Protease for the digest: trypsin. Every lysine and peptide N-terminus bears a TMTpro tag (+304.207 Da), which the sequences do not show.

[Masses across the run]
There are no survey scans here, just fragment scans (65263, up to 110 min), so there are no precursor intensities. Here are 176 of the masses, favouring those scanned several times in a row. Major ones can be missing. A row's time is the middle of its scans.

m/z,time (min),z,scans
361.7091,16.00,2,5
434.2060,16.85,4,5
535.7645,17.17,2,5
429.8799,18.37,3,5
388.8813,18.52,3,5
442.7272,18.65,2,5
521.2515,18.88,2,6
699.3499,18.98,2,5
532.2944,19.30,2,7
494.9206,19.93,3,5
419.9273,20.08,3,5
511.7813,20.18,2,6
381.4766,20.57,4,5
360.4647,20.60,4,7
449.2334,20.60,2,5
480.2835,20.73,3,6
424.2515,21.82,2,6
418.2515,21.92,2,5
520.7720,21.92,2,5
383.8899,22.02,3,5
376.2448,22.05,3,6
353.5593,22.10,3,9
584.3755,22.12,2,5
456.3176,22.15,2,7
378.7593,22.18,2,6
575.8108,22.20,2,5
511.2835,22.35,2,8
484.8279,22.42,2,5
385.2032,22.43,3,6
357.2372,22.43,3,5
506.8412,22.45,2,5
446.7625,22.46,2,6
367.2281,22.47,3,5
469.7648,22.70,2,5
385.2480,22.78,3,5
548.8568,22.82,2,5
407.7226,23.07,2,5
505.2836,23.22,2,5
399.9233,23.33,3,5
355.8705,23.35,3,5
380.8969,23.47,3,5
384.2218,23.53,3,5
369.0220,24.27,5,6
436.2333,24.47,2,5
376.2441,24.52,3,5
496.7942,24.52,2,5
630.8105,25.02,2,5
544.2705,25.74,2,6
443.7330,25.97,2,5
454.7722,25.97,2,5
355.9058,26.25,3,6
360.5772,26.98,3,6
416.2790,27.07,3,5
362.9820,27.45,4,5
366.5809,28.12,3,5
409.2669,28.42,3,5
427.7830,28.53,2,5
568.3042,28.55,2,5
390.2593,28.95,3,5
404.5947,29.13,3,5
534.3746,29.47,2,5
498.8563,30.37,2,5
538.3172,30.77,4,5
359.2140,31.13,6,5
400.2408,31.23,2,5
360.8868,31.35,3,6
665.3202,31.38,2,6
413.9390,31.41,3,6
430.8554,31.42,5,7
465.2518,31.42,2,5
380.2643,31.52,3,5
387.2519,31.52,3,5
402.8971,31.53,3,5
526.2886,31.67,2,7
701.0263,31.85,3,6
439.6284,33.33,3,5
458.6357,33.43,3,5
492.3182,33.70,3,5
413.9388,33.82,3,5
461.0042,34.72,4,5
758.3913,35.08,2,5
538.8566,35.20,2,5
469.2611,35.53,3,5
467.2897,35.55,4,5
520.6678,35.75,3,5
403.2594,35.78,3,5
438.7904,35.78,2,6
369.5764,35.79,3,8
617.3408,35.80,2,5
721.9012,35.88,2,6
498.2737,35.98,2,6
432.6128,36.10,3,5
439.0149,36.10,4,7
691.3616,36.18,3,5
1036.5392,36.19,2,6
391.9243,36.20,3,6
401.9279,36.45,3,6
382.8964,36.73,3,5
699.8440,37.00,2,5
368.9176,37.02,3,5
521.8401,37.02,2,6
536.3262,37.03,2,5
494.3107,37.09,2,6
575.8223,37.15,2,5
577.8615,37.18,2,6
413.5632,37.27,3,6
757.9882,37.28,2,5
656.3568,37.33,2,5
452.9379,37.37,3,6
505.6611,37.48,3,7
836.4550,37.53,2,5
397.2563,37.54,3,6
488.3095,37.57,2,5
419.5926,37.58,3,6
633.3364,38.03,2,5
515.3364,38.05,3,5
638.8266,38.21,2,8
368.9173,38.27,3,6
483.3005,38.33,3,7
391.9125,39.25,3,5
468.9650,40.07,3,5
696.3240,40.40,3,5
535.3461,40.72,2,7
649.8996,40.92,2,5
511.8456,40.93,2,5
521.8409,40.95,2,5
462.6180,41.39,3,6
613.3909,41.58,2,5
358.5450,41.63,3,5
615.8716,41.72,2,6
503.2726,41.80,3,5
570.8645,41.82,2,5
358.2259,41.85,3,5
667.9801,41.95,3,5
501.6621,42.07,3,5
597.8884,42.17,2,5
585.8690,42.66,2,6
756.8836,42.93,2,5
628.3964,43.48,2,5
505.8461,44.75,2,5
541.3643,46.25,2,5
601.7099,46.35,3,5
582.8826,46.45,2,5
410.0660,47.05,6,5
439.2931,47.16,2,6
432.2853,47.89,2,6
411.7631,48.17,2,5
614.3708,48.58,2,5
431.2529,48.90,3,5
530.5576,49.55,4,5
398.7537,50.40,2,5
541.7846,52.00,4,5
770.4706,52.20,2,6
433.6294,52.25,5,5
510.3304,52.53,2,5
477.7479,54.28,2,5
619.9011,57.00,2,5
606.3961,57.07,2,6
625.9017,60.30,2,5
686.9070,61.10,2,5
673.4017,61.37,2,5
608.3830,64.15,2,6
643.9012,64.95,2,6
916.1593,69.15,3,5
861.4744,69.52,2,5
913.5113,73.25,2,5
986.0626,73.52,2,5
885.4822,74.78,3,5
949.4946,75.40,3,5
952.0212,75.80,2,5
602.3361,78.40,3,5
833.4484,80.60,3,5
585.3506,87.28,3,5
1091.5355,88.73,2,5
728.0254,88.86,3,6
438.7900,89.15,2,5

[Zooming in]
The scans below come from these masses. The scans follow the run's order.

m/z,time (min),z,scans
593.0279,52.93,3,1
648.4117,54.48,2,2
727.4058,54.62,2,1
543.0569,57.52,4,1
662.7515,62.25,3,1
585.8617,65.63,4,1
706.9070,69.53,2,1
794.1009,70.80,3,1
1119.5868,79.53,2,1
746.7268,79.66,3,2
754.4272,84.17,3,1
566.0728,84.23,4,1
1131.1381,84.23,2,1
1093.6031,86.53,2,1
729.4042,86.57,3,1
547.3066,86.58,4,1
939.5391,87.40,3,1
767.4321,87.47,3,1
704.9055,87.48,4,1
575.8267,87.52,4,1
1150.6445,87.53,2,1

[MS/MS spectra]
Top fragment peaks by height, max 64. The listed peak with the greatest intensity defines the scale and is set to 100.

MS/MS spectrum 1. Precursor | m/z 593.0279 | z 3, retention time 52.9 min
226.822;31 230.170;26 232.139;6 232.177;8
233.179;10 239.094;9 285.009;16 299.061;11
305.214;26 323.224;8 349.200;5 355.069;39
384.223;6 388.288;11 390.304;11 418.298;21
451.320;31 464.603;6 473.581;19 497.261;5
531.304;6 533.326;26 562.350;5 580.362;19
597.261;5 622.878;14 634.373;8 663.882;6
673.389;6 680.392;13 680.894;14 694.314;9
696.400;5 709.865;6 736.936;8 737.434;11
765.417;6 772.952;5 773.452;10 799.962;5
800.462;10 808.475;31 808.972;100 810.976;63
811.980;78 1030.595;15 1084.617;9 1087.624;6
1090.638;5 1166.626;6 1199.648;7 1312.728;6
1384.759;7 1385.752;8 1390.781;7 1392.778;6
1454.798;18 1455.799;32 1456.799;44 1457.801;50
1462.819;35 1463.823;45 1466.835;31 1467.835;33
Sequences that fit:
1) IDTMKEK, fairly confident
Marked peaks:
305.214,intact tag
390.304,a1
418.298,b1
451.320,y1
533.326,b2
562.350,y2-H2O
580.362,y2
622.878,y5(2+)
634.373,b3
663.882,b6(2+)
680.392,y6(2+)
680.894,y6(2+)+i
765.417,b4

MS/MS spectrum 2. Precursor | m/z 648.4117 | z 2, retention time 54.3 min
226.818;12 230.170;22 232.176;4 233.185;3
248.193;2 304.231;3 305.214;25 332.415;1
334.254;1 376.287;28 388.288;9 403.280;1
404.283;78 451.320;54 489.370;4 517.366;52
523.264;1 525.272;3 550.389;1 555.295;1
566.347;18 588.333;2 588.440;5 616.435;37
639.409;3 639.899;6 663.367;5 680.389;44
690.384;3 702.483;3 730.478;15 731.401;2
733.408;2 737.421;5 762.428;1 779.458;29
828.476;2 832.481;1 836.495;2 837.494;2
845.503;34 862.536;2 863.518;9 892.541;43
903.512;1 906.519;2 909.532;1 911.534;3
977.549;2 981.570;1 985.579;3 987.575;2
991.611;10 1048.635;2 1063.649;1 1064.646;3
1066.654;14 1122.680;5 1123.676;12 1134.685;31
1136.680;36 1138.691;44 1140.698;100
Sequences that fit: unknown

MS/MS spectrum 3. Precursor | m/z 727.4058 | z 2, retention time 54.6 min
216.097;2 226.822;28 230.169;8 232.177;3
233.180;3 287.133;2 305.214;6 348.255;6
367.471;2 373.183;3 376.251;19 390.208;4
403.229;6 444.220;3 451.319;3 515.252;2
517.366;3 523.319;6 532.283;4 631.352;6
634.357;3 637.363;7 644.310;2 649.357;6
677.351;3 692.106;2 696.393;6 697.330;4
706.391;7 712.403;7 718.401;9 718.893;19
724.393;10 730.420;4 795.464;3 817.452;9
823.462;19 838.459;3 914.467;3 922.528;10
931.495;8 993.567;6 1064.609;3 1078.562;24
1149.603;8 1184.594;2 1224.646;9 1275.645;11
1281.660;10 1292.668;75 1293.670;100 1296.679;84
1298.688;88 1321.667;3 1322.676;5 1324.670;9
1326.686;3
Sequences that fit:
1) AFNSVVAAGGTR, confident
Marked peaks:
216.097,int. GGT
287.133,int. AGGT
305.214,intact tag
348.255,a1
373.183,y4-NH3
376.251,b1
390.208,y4
444.220,y5-NH3
515.252,y6-NH3
523.319,b2
532.283,y6
631.352,y7
637.363,b3
712.403,y8-H2O
718.401,precursor-H2O(2+)
718.893,precursor-NH3(2+)
724.393,b4
730.420,y8
795.464,a5
817.452,y9
823.462,b5
914.467,y10-NH3
922.528,b6
931.495,y10
993.567,b7
1064.609,b8
1078.562,y11

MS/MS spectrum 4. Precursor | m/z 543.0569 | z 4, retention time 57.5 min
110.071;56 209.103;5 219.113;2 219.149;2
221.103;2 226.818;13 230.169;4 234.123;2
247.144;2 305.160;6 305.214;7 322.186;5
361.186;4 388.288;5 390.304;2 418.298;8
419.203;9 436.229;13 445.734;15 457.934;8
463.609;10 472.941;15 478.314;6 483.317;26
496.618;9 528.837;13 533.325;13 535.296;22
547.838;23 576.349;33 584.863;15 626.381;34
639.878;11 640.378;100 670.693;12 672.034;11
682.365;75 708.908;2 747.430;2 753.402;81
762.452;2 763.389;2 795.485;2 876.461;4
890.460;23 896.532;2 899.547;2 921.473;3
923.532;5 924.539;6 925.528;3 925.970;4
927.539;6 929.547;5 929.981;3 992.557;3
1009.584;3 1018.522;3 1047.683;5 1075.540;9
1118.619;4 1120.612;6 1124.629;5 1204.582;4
Sequences that fit:
1) IDKEGQHAFVNFR, confident
Marked peaks:
110.071,imm(H)
209.103,int. HA
219.113,int. AF
219.149,int. FV-CO
247.144,int. FV
305.160,y2-NH3
305.214,intact tag
322.186,y2
361.186,int. FVN
390.304,a1
418.298,b1
419.203,y3-NH3
436.229,y3
445.734,y7(2+)
472.941,b7(3+)
483.317,b3(2+)
496.618,b8(3+)
533.325,b2
535.296,y4
547.838,b4(2+)
576.349,b5(2+)
640.378,b6(2+)
682.365,y5
708.908,b7(2+)
747.430,int. KEGQ
753.402,y6
876.461,y12(2+)
890.460,y7
1018.522,y8
1075.540,y9
1204.582,y10

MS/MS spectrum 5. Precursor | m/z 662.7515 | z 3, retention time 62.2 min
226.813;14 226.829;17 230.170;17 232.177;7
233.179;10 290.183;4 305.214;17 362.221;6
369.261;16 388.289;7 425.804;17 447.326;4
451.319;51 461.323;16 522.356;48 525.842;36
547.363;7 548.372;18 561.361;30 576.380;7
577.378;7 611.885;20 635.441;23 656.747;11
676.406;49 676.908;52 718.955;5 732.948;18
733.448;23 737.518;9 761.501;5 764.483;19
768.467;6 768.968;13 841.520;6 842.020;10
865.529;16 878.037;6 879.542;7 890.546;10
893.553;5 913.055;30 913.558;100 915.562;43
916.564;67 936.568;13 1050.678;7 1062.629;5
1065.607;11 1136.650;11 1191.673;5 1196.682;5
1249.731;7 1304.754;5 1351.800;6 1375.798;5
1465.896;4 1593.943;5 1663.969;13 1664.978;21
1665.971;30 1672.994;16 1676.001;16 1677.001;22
Sequences that fit:
1) KLAEATELAK, confident
Marked peaks:
305.214,intact tag
369.261,b1(2+)
425.804,b2(2+)
451.319,y1
461.323,b3(2+)
522.356,y2
525.842,b4(2+)
561.361,b5(2+)
611.885,b6(2+)
635.441,y3
656.747,precursor-H2O(3+)
676.406,b7(2+)
676.908,b7(2+)+i
732.948,b8(2+)
733.448,b8(2+)+i
737.518,b1
764.483,y4
768.467,b9(2+)
865.529,y5
936.568,y6
1050.678,b4
1065.607,y7
1136.650,y8
1249.731,y9
1351.800,b7

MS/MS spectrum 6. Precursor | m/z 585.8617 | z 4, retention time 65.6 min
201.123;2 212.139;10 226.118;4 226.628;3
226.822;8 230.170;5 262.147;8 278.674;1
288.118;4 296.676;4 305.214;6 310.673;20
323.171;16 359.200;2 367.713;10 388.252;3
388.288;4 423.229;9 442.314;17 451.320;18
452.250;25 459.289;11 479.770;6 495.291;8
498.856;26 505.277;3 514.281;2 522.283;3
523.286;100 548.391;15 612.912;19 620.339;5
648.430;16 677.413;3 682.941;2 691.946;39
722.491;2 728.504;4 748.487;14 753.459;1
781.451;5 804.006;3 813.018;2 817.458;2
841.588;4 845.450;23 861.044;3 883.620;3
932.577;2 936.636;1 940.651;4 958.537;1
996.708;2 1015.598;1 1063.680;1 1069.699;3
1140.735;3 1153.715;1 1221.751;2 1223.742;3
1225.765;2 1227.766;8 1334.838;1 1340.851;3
Sequences that fit:
1) M[Oxidation]APPQISAEVLKK, fairly confident
Marked peaks:
201.123,int. IS
226.118,int. PQ
288.118,int. SAE
305.214,intact tag
323.171,int. PPQ
442.314,y2(2+)
451.320,y1
452.250,b1
459.289,b2-CH4SO
495.291,a2
498.856,y3(2+)
505.277,b2-H2O
523.286,b2
548.391,y4(2+)
612.912,y5(2+)
620.339,b3
648.430,y6(2+)
682.941,y7-H2O(2+)
691.946,y7(2+)
748.487,y8(2+)
781.451,b5-CH4SO
804.006,y9-NH3(2+)
817.458,a5
845.450,b5
861.044,y10(2+)
883.620,y2
958.537,b6
996.708,y3

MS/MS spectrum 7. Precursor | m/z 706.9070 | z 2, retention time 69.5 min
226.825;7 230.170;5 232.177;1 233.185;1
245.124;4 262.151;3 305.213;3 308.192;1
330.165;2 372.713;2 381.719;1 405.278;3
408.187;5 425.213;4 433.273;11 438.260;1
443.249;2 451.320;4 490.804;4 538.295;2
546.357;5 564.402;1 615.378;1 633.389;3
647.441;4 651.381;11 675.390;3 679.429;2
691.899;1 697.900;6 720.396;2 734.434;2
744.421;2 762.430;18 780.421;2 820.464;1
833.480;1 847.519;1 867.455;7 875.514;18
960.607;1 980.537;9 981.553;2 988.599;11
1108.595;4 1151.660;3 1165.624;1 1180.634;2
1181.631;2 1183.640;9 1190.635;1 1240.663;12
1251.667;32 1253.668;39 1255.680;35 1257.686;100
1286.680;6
Sequences that fit:
1) QLSELIYSR, confident
Marked peaks:
245.124,y2-NH3
262.151,y2
305.213,intact tag
330.165,int. LSE
405.278,a1
408.187,y3-NH3
425.213,y3
433.273,b1
443.249,int. LSEL
538.295,y4
546.357,b2
615.378,b3-H2O
633.389,b3
651.381,y5
697.900,precursor-H2O(2+)
734.434,a4
744.421,b4-H2O
762.430,b4
780.421,y6
847.519,a5
867.455,y7
875.514,b5
960.607,a6
980.537,y8
988.599,b6
1151.660,b7

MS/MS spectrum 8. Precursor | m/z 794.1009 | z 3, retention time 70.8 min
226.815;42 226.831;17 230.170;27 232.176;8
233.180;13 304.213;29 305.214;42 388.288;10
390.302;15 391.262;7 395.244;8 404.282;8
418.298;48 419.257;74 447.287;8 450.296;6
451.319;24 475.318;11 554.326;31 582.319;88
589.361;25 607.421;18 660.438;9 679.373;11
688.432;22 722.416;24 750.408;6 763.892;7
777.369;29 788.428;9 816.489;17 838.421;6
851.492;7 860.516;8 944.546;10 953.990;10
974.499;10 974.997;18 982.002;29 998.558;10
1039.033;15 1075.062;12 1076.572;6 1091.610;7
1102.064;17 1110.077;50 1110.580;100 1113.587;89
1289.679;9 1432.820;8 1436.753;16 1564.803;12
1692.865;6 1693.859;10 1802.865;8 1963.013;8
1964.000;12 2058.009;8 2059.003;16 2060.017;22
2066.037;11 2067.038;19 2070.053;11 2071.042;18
Sequences that fit:
1) IGGGVQQFQYFEDRK, confident
Marked peaks:
304.213,y2(2+)
305.214,intact tag
390.302,a1
418.298,b1
451.319,y1
475.318,b2
589.361,b4
607.421,y2
660.438,a5
688.432,b5
788.428,precursor-NH3(3+)
816.489,b6
838.421,y10-NH3(2+)
851.492,y4
944.546,b7
982.002,y14(2+)
998.558,y5
1091.610,b8
1289.679,y7
1436.753,y8
1564.803,y9
1692.865,y10
1693.859,y10+i
1963.013,y14
1964.000,y14+i

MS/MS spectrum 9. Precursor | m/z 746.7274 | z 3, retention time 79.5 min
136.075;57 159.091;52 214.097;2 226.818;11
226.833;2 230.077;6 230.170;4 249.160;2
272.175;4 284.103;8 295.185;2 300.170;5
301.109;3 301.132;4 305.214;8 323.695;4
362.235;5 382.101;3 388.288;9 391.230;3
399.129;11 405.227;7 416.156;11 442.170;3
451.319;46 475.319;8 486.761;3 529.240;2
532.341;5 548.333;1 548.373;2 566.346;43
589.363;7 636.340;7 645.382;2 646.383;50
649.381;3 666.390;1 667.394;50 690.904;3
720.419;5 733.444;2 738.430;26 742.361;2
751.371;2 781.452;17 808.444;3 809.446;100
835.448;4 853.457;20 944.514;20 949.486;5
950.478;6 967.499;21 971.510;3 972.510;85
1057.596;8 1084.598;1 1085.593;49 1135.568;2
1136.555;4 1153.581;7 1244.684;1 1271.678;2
Sequences that fit:
1) GLGGGYYLWNDATDK, confident
Marked peaks:
136.075,imm(Y)
159.091,imm(W)
230.077,int. ND
272.175,int. LW-CO
300.170,int. LW
305.214,intact tag
362.235,b1
416.156,int. WND
451.319,y1
475.319,b2
529.240,int. LWND
532.341,b3
548.333,y2-H2O
566.346,y2
589.363,b4
646.383,b5
649.381,y3-H2O
667.394,y3
720.419,y4-H2O
738.430,y4
781.452,a6
809.446,b6
835.448,y5-H2O
853.457,y5
944.514,a7
949.486,y6-H2O
950.478,y6-NH3
967.499,y6
972.510,b7
1057.596,a8
1085.593,b8
1135.568,y7-H2O
1136.555,y7-NH3
1153.581,y7
1271.678,b9

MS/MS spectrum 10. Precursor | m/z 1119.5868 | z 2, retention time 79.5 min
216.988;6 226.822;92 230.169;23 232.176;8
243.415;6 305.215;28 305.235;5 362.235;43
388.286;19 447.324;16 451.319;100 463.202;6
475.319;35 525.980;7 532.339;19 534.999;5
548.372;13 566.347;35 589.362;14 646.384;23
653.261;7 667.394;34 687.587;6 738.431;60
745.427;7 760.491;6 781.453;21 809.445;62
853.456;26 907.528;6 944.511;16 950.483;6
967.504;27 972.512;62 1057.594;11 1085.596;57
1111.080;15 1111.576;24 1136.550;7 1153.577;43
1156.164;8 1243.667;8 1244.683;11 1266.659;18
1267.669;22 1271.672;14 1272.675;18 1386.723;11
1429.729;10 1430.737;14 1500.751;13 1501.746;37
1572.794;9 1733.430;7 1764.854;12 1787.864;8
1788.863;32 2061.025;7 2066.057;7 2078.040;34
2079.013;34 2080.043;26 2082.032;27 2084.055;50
Same neutral mass as scan 9, in a different charge state and at about the same time. Shared peaks include that scan's b9, y1, y2, y3, y4, y5, y6 and y7.
Sequences that fit:
1) GLGGGYYLWNDATDK, confident
Marked peaks:
305.215,intact tag
362.235,b1
447.324,a2
451.319,y1
475.319,b2
532.339,b3
566.347,y2
589.362,b4
646.384,b5
667.394,y3
738.431,y4
781.453,a6
809.445,b6
853.456,y5
944.511,a7
950.483,y6-NH3
967.504,y6
972.512,b7
1057.594,a8
1085.596,b8
1111.080,precursor-NH3(2+)
1111.576,precursor-NH3(2+)+i
1136.550,y7-NH3
1153.577,y7
1266.659,y8
1267.669,y8+i
1271.672,b9
1272.675,b9+i
1429.729,y9
1430.737,y9+i
1500.751,b11
1787.864,b14

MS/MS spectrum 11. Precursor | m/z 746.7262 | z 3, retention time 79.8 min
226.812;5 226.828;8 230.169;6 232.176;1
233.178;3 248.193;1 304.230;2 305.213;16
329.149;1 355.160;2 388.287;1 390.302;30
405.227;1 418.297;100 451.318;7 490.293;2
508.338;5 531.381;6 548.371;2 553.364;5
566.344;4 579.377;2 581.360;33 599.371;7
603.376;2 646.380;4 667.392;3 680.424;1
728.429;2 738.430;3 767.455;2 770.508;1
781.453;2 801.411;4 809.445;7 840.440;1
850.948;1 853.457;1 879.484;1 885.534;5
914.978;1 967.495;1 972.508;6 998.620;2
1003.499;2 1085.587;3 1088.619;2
The same neutral mass as scan 10, at another charge and at about the same time. Recurring here: that scan's b7, b8, y1, y2, y3, y4, y5 and y6.
Sequences that fit:
1) GLGGGYYLWNDATDK, fairly confident
Marked peaks:
305.213,intact tag
451.318,y1
566.344,y2
646.380,b5
667.392,y3
738.430,y4
781.453,a6
809.445,b6
853.457,y5
967.495,y6
972.508,b7
1085.587,b8

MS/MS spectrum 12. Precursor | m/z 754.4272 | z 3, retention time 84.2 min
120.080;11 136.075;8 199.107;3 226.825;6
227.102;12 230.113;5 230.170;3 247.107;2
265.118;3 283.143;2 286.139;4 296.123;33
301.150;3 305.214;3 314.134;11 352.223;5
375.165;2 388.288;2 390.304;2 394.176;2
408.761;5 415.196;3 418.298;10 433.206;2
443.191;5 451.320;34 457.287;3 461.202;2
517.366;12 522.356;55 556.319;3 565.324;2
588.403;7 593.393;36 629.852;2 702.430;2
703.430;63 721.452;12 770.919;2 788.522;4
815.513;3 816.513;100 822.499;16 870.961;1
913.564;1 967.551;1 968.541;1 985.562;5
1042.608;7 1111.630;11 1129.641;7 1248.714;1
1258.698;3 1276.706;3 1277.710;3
Sequences that fit:
1) LVADLPESFYTQAAK, confident
Marked peaks:
120.080,imm(F)
136.075,imm(Y)
199.107,int. PE-CO
227.102,int. PE
230.113,int. TQ
247.107,int. YT-H2O
265.118,int. YT
286.139,int. VAD
296.123,int. PES-H2O
301.150,int. TQA
305.214,intact tag
314.134,int. PES
390.304,a1
418.298,b1
451.320,y1
461.202,int. PESF
517.366,b2
522.356,y2
588.403,b3
593.393,y3
703.430,b4
721.452,y4
770.919,y11-H2O(2+)
788.522,a5
816.513,b5
822.499,y5
913.564,b6
967.551,y6-H2O
968.541,y6-NH3
985.562,y6
1042.608,b7
1111.630,b8-H2O
1129.641,b8
1248.714,a9
1258.698,b9-H2O
1276.706,b9
1277.710,b9+i

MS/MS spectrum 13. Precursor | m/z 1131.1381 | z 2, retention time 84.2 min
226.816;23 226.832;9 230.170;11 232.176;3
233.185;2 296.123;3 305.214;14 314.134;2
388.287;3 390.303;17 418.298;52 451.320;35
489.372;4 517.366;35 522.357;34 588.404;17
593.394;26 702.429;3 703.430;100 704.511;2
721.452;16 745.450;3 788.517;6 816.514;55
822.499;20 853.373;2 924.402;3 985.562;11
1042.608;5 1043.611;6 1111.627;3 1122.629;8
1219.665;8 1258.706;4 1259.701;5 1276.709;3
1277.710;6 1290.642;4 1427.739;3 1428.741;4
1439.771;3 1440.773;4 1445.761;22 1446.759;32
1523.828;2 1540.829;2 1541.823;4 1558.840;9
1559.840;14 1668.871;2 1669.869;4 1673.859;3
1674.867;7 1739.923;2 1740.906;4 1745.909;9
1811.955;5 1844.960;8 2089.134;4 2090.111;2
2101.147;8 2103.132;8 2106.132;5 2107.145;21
The same neutral mass as scan 12, at another charge and at about the same time. Recurring here: that scan's b7, b9, y1, y2, y3, y4, y5 and y6.
Sequences that fit:
1) LVADLPESFYTQAAK, confident
Marked peaks:
296.123,int. PES-H2O
305.214,intact tag
314.134,int. PES
390.303,a1
418.298,b1
451.320,y1
489.372,a2
517.366,b2
522.357,y2
588.404,b3
593.394,y3
703.430,b4
721.452,y4
788.517,a5
816.514,b5
822.499,y5
985.562,y6
1042.608,b7
1043.611,b7+i
1111.627,b8-H2O
1122.629,precursor-NH3(2+)
1219.665,y8
1258.706,b9-H2O
1259.701,b9-H2O+i
1276.709,b9
1427.739,y10-H2O
1428.741,y10-NH3
1439.771,b10
1440.773,b10+i
1445.761,y10
1446.759,y10+i
1540.829,b11
1541.823,y11-NH3
1558.840,y11
1559.840,y11+i
1668.871,b12
1669.869,b12+i
1673.859,y12
1739.923,b13

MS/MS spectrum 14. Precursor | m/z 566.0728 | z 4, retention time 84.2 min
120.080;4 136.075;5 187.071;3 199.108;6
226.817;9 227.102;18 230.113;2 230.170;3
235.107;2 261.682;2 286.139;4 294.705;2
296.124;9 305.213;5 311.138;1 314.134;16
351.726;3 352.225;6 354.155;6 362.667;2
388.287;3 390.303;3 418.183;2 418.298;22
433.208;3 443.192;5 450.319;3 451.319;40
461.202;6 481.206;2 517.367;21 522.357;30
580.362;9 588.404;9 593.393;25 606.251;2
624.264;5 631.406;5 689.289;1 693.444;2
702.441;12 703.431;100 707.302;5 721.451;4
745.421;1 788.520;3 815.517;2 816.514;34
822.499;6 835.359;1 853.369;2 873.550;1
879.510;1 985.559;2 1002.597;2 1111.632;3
Same neutral mass as scan 13, at another charge and at about the same time. The peaks in common include that scan's b4, b5, y1, y2, y3, y4, y5 and y6.
Sequences that fit:
1) LVADLPESFYTQAAK, confident
Marked peaks:
120.080,imm(F)
136.075,imm(Y)
187.071,int. AD
199.108,int. PE-CO
227.102,int. PE
230.113,int. TQ
235.107,int. SF
261.682,y2(2+)
286.139,int. VAD
296.124,int. PES-H2O
305.213,intact tag
311.138,int. FY
314.134,int. PES
390.303,a1
418.298,b1
451.319,y1
461.202,int. PESF
517.367,b2
522.357,y2
588.404,b3
593.393,y3
624.264,int. PESFY
703.431,b4
721.451,y4
788.520,a5
816.514,b5
822.499,y5
985.559,y6
1111.632,b8-H2O

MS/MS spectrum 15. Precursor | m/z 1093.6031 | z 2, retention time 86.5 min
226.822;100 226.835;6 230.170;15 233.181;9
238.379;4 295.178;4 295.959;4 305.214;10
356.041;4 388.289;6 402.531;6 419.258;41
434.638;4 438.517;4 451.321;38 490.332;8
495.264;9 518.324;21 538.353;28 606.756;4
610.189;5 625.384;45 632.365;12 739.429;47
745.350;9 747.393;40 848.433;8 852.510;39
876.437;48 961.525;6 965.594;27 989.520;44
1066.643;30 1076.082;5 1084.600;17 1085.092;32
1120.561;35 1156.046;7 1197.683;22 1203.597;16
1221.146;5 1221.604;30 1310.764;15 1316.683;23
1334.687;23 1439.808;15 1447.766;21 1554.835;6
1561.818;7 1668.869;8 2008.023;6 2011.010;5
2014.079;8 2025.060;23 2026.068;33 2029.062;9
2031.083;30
Sequences that fit:
1) NVNDELMTLLNSSK, confident
Marked peaks:
305.214,intact tag
419.258,b1
451.321,y1
490.332,a2
518.324,b2
538.353,y2
625.384,y3
632.365,b3
739.429,y4
747.393,b4
852.510,y5
876.437,b5
961.525,a6
965.594,y6
989.520,b6
1066.643,y7
1084.600,precursor-H2O(2+)
1085.092,precursor-NH3(2+)
1120.561,b7
1197.683,y8
1203.597,b8-H2O
1221.604,b8
1310.764,y9
1316.683,b9-H2O
1334.687,b9
1439.808,y10
1447.766,b10
1554.835,y11
1561.818,b11
1668.869,y12

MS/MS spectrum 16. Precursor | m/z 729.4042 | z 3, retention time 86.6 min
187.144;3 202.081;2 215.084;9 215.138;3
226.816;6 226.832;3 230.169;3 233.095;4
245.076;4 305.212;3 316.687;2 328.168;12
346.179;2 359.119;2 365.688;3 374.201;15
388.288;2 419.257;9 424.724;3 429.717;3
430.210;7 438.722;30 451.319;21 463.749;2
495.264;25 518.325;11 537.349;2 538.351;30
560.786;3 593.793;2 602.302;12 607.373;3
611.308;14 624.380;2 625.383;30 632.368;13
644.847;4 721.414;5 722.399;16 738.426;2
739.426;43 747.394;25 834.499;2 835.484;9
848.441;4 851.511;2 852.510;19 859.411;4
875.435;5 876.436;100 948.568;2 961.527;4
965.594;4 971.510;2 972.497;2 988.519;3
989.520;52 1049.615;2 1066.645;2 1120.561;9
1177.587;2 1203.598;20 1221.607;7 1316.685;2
The same neutral mass as scan 15, in a different charge state and at about the same time. Shared peaks include scan 15's b8, y1, y2, y3, y4, y5, y6 and y7.
Sequences that fit:
1) NVNDELMTLLNSSK, confident
Marked peaks:
187.144,int. TL-CO
202.081,int. NS
215.084,int. MT-H2O
215.138,int. TL
233.095,int. MT
245.076,int. DE
305.212,intact tag
328.168,int. LMT-H2O
346.179,int. LMT
359.119,int. NDE
419.257,b1
451.319,y1
518.325,b2
538.351,y2
607.373,y3-H2O
625.383,y3
632.368,b3
721.414,y4-H2O
722.399,y4-NH3
739.426,y4
747.394,b4
834.499,y5-H2O
835.484,y5-NH3
848.441,a5
852.510,y5
859.411,b5-NH3
876.436,b5
948.568,y6-NH3
961.527,a6
965.594,y6
971.510,b6-H2O
972.497,b6-NH3
989.520,b6
1049.615,y7-NH3
1066.645,y7
1120.561,b7
1203.598,b8-H2O
1221.607,b8
1316.685,b9-H2O

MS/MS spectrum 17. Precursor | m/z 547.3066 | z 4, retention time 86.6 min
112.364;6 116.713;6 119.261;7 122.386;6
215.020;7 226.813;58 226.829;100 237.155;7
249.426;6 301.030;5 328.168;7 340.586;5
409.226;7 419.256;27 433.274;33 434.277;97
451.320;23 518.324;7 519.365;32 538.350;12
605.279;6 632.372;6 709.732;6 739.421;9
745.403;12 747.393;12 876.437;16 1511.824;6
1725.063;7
The same neutral mass as scan 15, at another charge and at about the same time. Shared peaks include scan 15's b1, b2, b3, b4, b5, y1, y2 and y4.
Sequences that fit:
1) NVNDELMTLLNSSK, confident
Marked peaks:
419.256,b1
451.320,y1
518.324,b2
538.350,y2
632.372,b3
739.421,y4
747.393,b4
876.437,b5

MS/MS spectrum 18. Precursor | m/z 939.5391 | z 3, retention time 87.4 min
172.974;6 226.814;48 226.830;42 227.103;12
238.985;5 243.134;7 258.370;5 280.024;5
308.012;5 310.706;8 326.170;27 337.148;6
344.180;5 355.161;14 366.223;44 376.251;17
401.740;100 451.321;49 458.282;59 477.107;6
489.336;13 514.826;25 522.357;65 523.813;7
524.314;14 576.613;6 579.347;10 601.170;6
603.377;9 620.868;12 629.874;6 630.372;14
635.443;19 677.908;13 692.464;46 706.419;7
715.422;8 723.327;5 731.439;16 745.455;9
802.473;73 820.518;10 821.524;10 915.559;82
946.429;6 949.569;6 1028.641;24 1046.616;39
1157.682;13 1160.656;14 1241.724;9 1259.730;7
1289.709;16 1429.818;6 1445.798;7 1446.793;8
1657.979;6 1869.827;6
Sequences that fit:
1) ALNQAIIETLGVENPEQGLAK, confident
Marked peaks:
227.103,int. PE
243.134,int. IE
326.170,int. IET-H2O
337.148,int. PEQ-H2O
344.180,int. IET
355.161,int. PEQ
376.251,b1
451.321,y1
489.336,b2
522.357,y2
523.813,y7(2+)
603.377,b3
635.443,y3
692.464,y4
731.439,b4
802.473,b5
820.518,y5
821.524,y5+i
915.559,b6
949.569,y6
1028.641,b7
1046.616,y7
1157.682,b8
1160.656,y8
1289.709,y9
1445.798,y11
1446.793,y11+i

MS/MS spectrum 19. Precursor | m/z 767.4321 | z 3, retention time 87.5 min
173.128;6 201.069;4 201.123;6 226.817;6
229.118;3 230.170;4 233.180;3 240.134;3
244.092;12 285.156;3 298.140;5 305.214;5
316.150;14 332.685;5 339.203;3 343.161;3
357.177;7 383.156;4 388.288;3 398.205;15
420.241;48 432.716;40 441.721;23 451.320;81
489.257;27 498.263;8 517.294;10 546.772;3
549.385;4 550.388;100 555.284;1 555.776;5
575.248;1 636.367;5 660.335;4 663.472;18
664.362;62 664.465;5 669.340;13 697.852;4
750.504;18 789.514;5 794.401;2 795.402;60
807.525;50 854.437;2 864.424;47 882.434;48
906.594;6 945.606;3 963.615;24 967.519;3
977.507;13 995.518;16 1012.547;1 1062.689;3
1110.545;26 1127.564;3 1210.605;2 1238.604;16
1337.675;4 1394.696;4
Sequences that fit:
1) DPFMSIDQVGVGSLVK, confident
Marked peaks:
173.128,int. SI-CO
201.123,int. SI
229.118,int. ID
244.092,int. DQ
285.156,int. QVG
298.140,int. SID-H2O
305.214,intact tag
316.150,int. SID
343.161,int. DQV
357.177,int. IDQ
420.241,b1
451.320,y1
517.294,b2
550.388,y2
636.367,a3
663.472,y3
664.362,b3
750.504,y4
789.514,y5-H2O
795.402,b4
807.525,y5
854.437,a5
864.424,b5-H2O
882.434,b5
906.594,y6
945.606,y7-H2O
963.615,y7
967.519,a6
977.507,b6-H2O
995.518,b6
1062.689,y8
1110.545,b7
1210.605,a8
1238.604,b8
1337.675,b9
1394.696,b10

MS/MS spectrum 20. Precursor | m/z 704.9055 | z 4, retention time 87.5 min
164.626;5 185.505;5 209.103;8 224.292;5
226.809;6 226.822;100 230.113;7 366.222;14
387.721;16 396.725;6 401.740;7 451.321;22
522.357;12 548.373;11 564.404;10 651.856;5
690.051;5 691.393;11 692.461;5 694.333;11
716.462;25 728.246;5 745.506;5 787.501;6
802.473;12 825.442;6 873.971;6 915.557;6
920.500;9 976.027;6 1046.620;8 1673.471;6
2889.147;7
The same neutral mass as scan 18, at another charge and at about the same time. Recurring here: scan 18's b5, b6, y1, y2, y4 and y7.
Sequences that fit:
1) ALNQAIIETLGVENPEQGLAK, fairly confident
Marked peaks:
451.321,y1
522.357,y2
692.461,y4
802.473,b5
915.557,b6
1046.620,y7

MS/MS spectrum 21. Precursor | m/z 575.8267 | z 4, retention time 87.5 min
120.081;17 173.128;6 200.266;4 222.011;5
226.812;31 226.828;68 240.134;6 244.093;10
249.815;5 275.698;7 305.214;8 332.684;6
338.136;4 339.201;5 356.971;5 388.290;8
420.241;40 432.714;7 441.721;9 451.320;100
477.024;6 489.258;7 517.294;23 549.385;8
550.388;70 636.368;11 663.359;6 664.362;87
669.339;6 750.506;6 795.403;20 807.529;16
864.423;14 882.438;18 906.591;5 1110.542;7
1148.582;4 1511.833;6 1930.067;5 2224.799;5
The same neutral mass as scan 19, at another charge and at about the same time. Shared peaks include that scan's b4, b5, b7, y1, y2, y4, y5 and y6.
Sequences that fit:
1) DPFMSIDQVGVGSLVK, confident
Marked peaks:
120.081,imm(F)
244.093,int. DQ
275.698,y2(2+)
305.214,intact tag
420.241,b1
451.320,y1
517.294,b2
550.388,y2
636.368,a3
664.362,b3
750.506,y4
795.403,b4
807.529,y5
864.423,b5-H2O
882.438,b5
906.591,y6
1110.542,b7

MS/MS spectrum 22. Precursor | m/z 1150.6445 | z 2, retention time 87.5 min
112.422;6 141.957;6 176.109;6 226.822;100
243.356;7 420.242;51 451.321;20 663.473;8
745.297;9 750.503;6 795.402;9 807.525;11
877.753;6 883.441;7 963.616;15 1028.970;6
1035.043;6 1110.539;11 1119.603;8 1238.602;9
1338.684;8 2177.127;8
The same neutral mass as scan 19, in a different charge state and at about the same time. The peaks in common include that scan's b4, b7, b8, y1, y3, y4, y5 and y7.
Sequences that fit:
1) DPFMSIDQVGVGSLVK, confident
Marked peaks:
420.242,b1
451.321,y1
663.473,y3
750.503,y4
795.402,b4
807.525,y5
963.616,y7
1110.539,b7
1238.602,b8

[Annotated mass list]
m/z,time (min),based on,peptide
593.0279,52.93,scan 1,IDTMKEK
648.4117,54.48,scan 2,not assigned
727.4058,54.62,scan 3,AFNSVVAAGGTR
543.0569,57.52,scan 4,IDKEGQHAFVNFR
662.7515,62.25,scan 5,KLAEATELAK
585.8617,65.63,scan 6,M[Oxidation]APPQISAEVLKK
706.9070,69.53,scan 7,QLSELIYSR
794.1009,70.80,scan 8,IGGGVQQFQYFEDRK
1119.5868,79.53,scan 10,GLGGGYYLWNDATDK
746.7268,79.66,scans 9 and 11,GLGGGYYLWNDATDK
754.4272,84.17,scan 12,LVADLPESFYTQAAK
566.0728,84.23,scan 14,LVADLPESFYTQAAK
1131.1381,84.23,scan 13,LVADLPESFYTQAAK
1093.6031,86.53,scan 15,NVNDELMTLLNSSK
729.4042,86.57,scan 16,NVNDELMTLLNSSK
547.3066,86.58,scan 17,NVNDELMTLLNSSK
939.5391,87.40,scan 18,ALNQAIIETLGVENPEQGLAK
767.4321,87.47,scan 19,DPFMSIDQVGVGSLVK
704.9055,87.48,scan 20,ALNQAIIETLGVENPEQGLAK
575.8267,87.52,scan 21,DPFMSIDQVGVGSLVK
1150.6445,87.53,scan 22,DPFMSIDQVGVGSLVK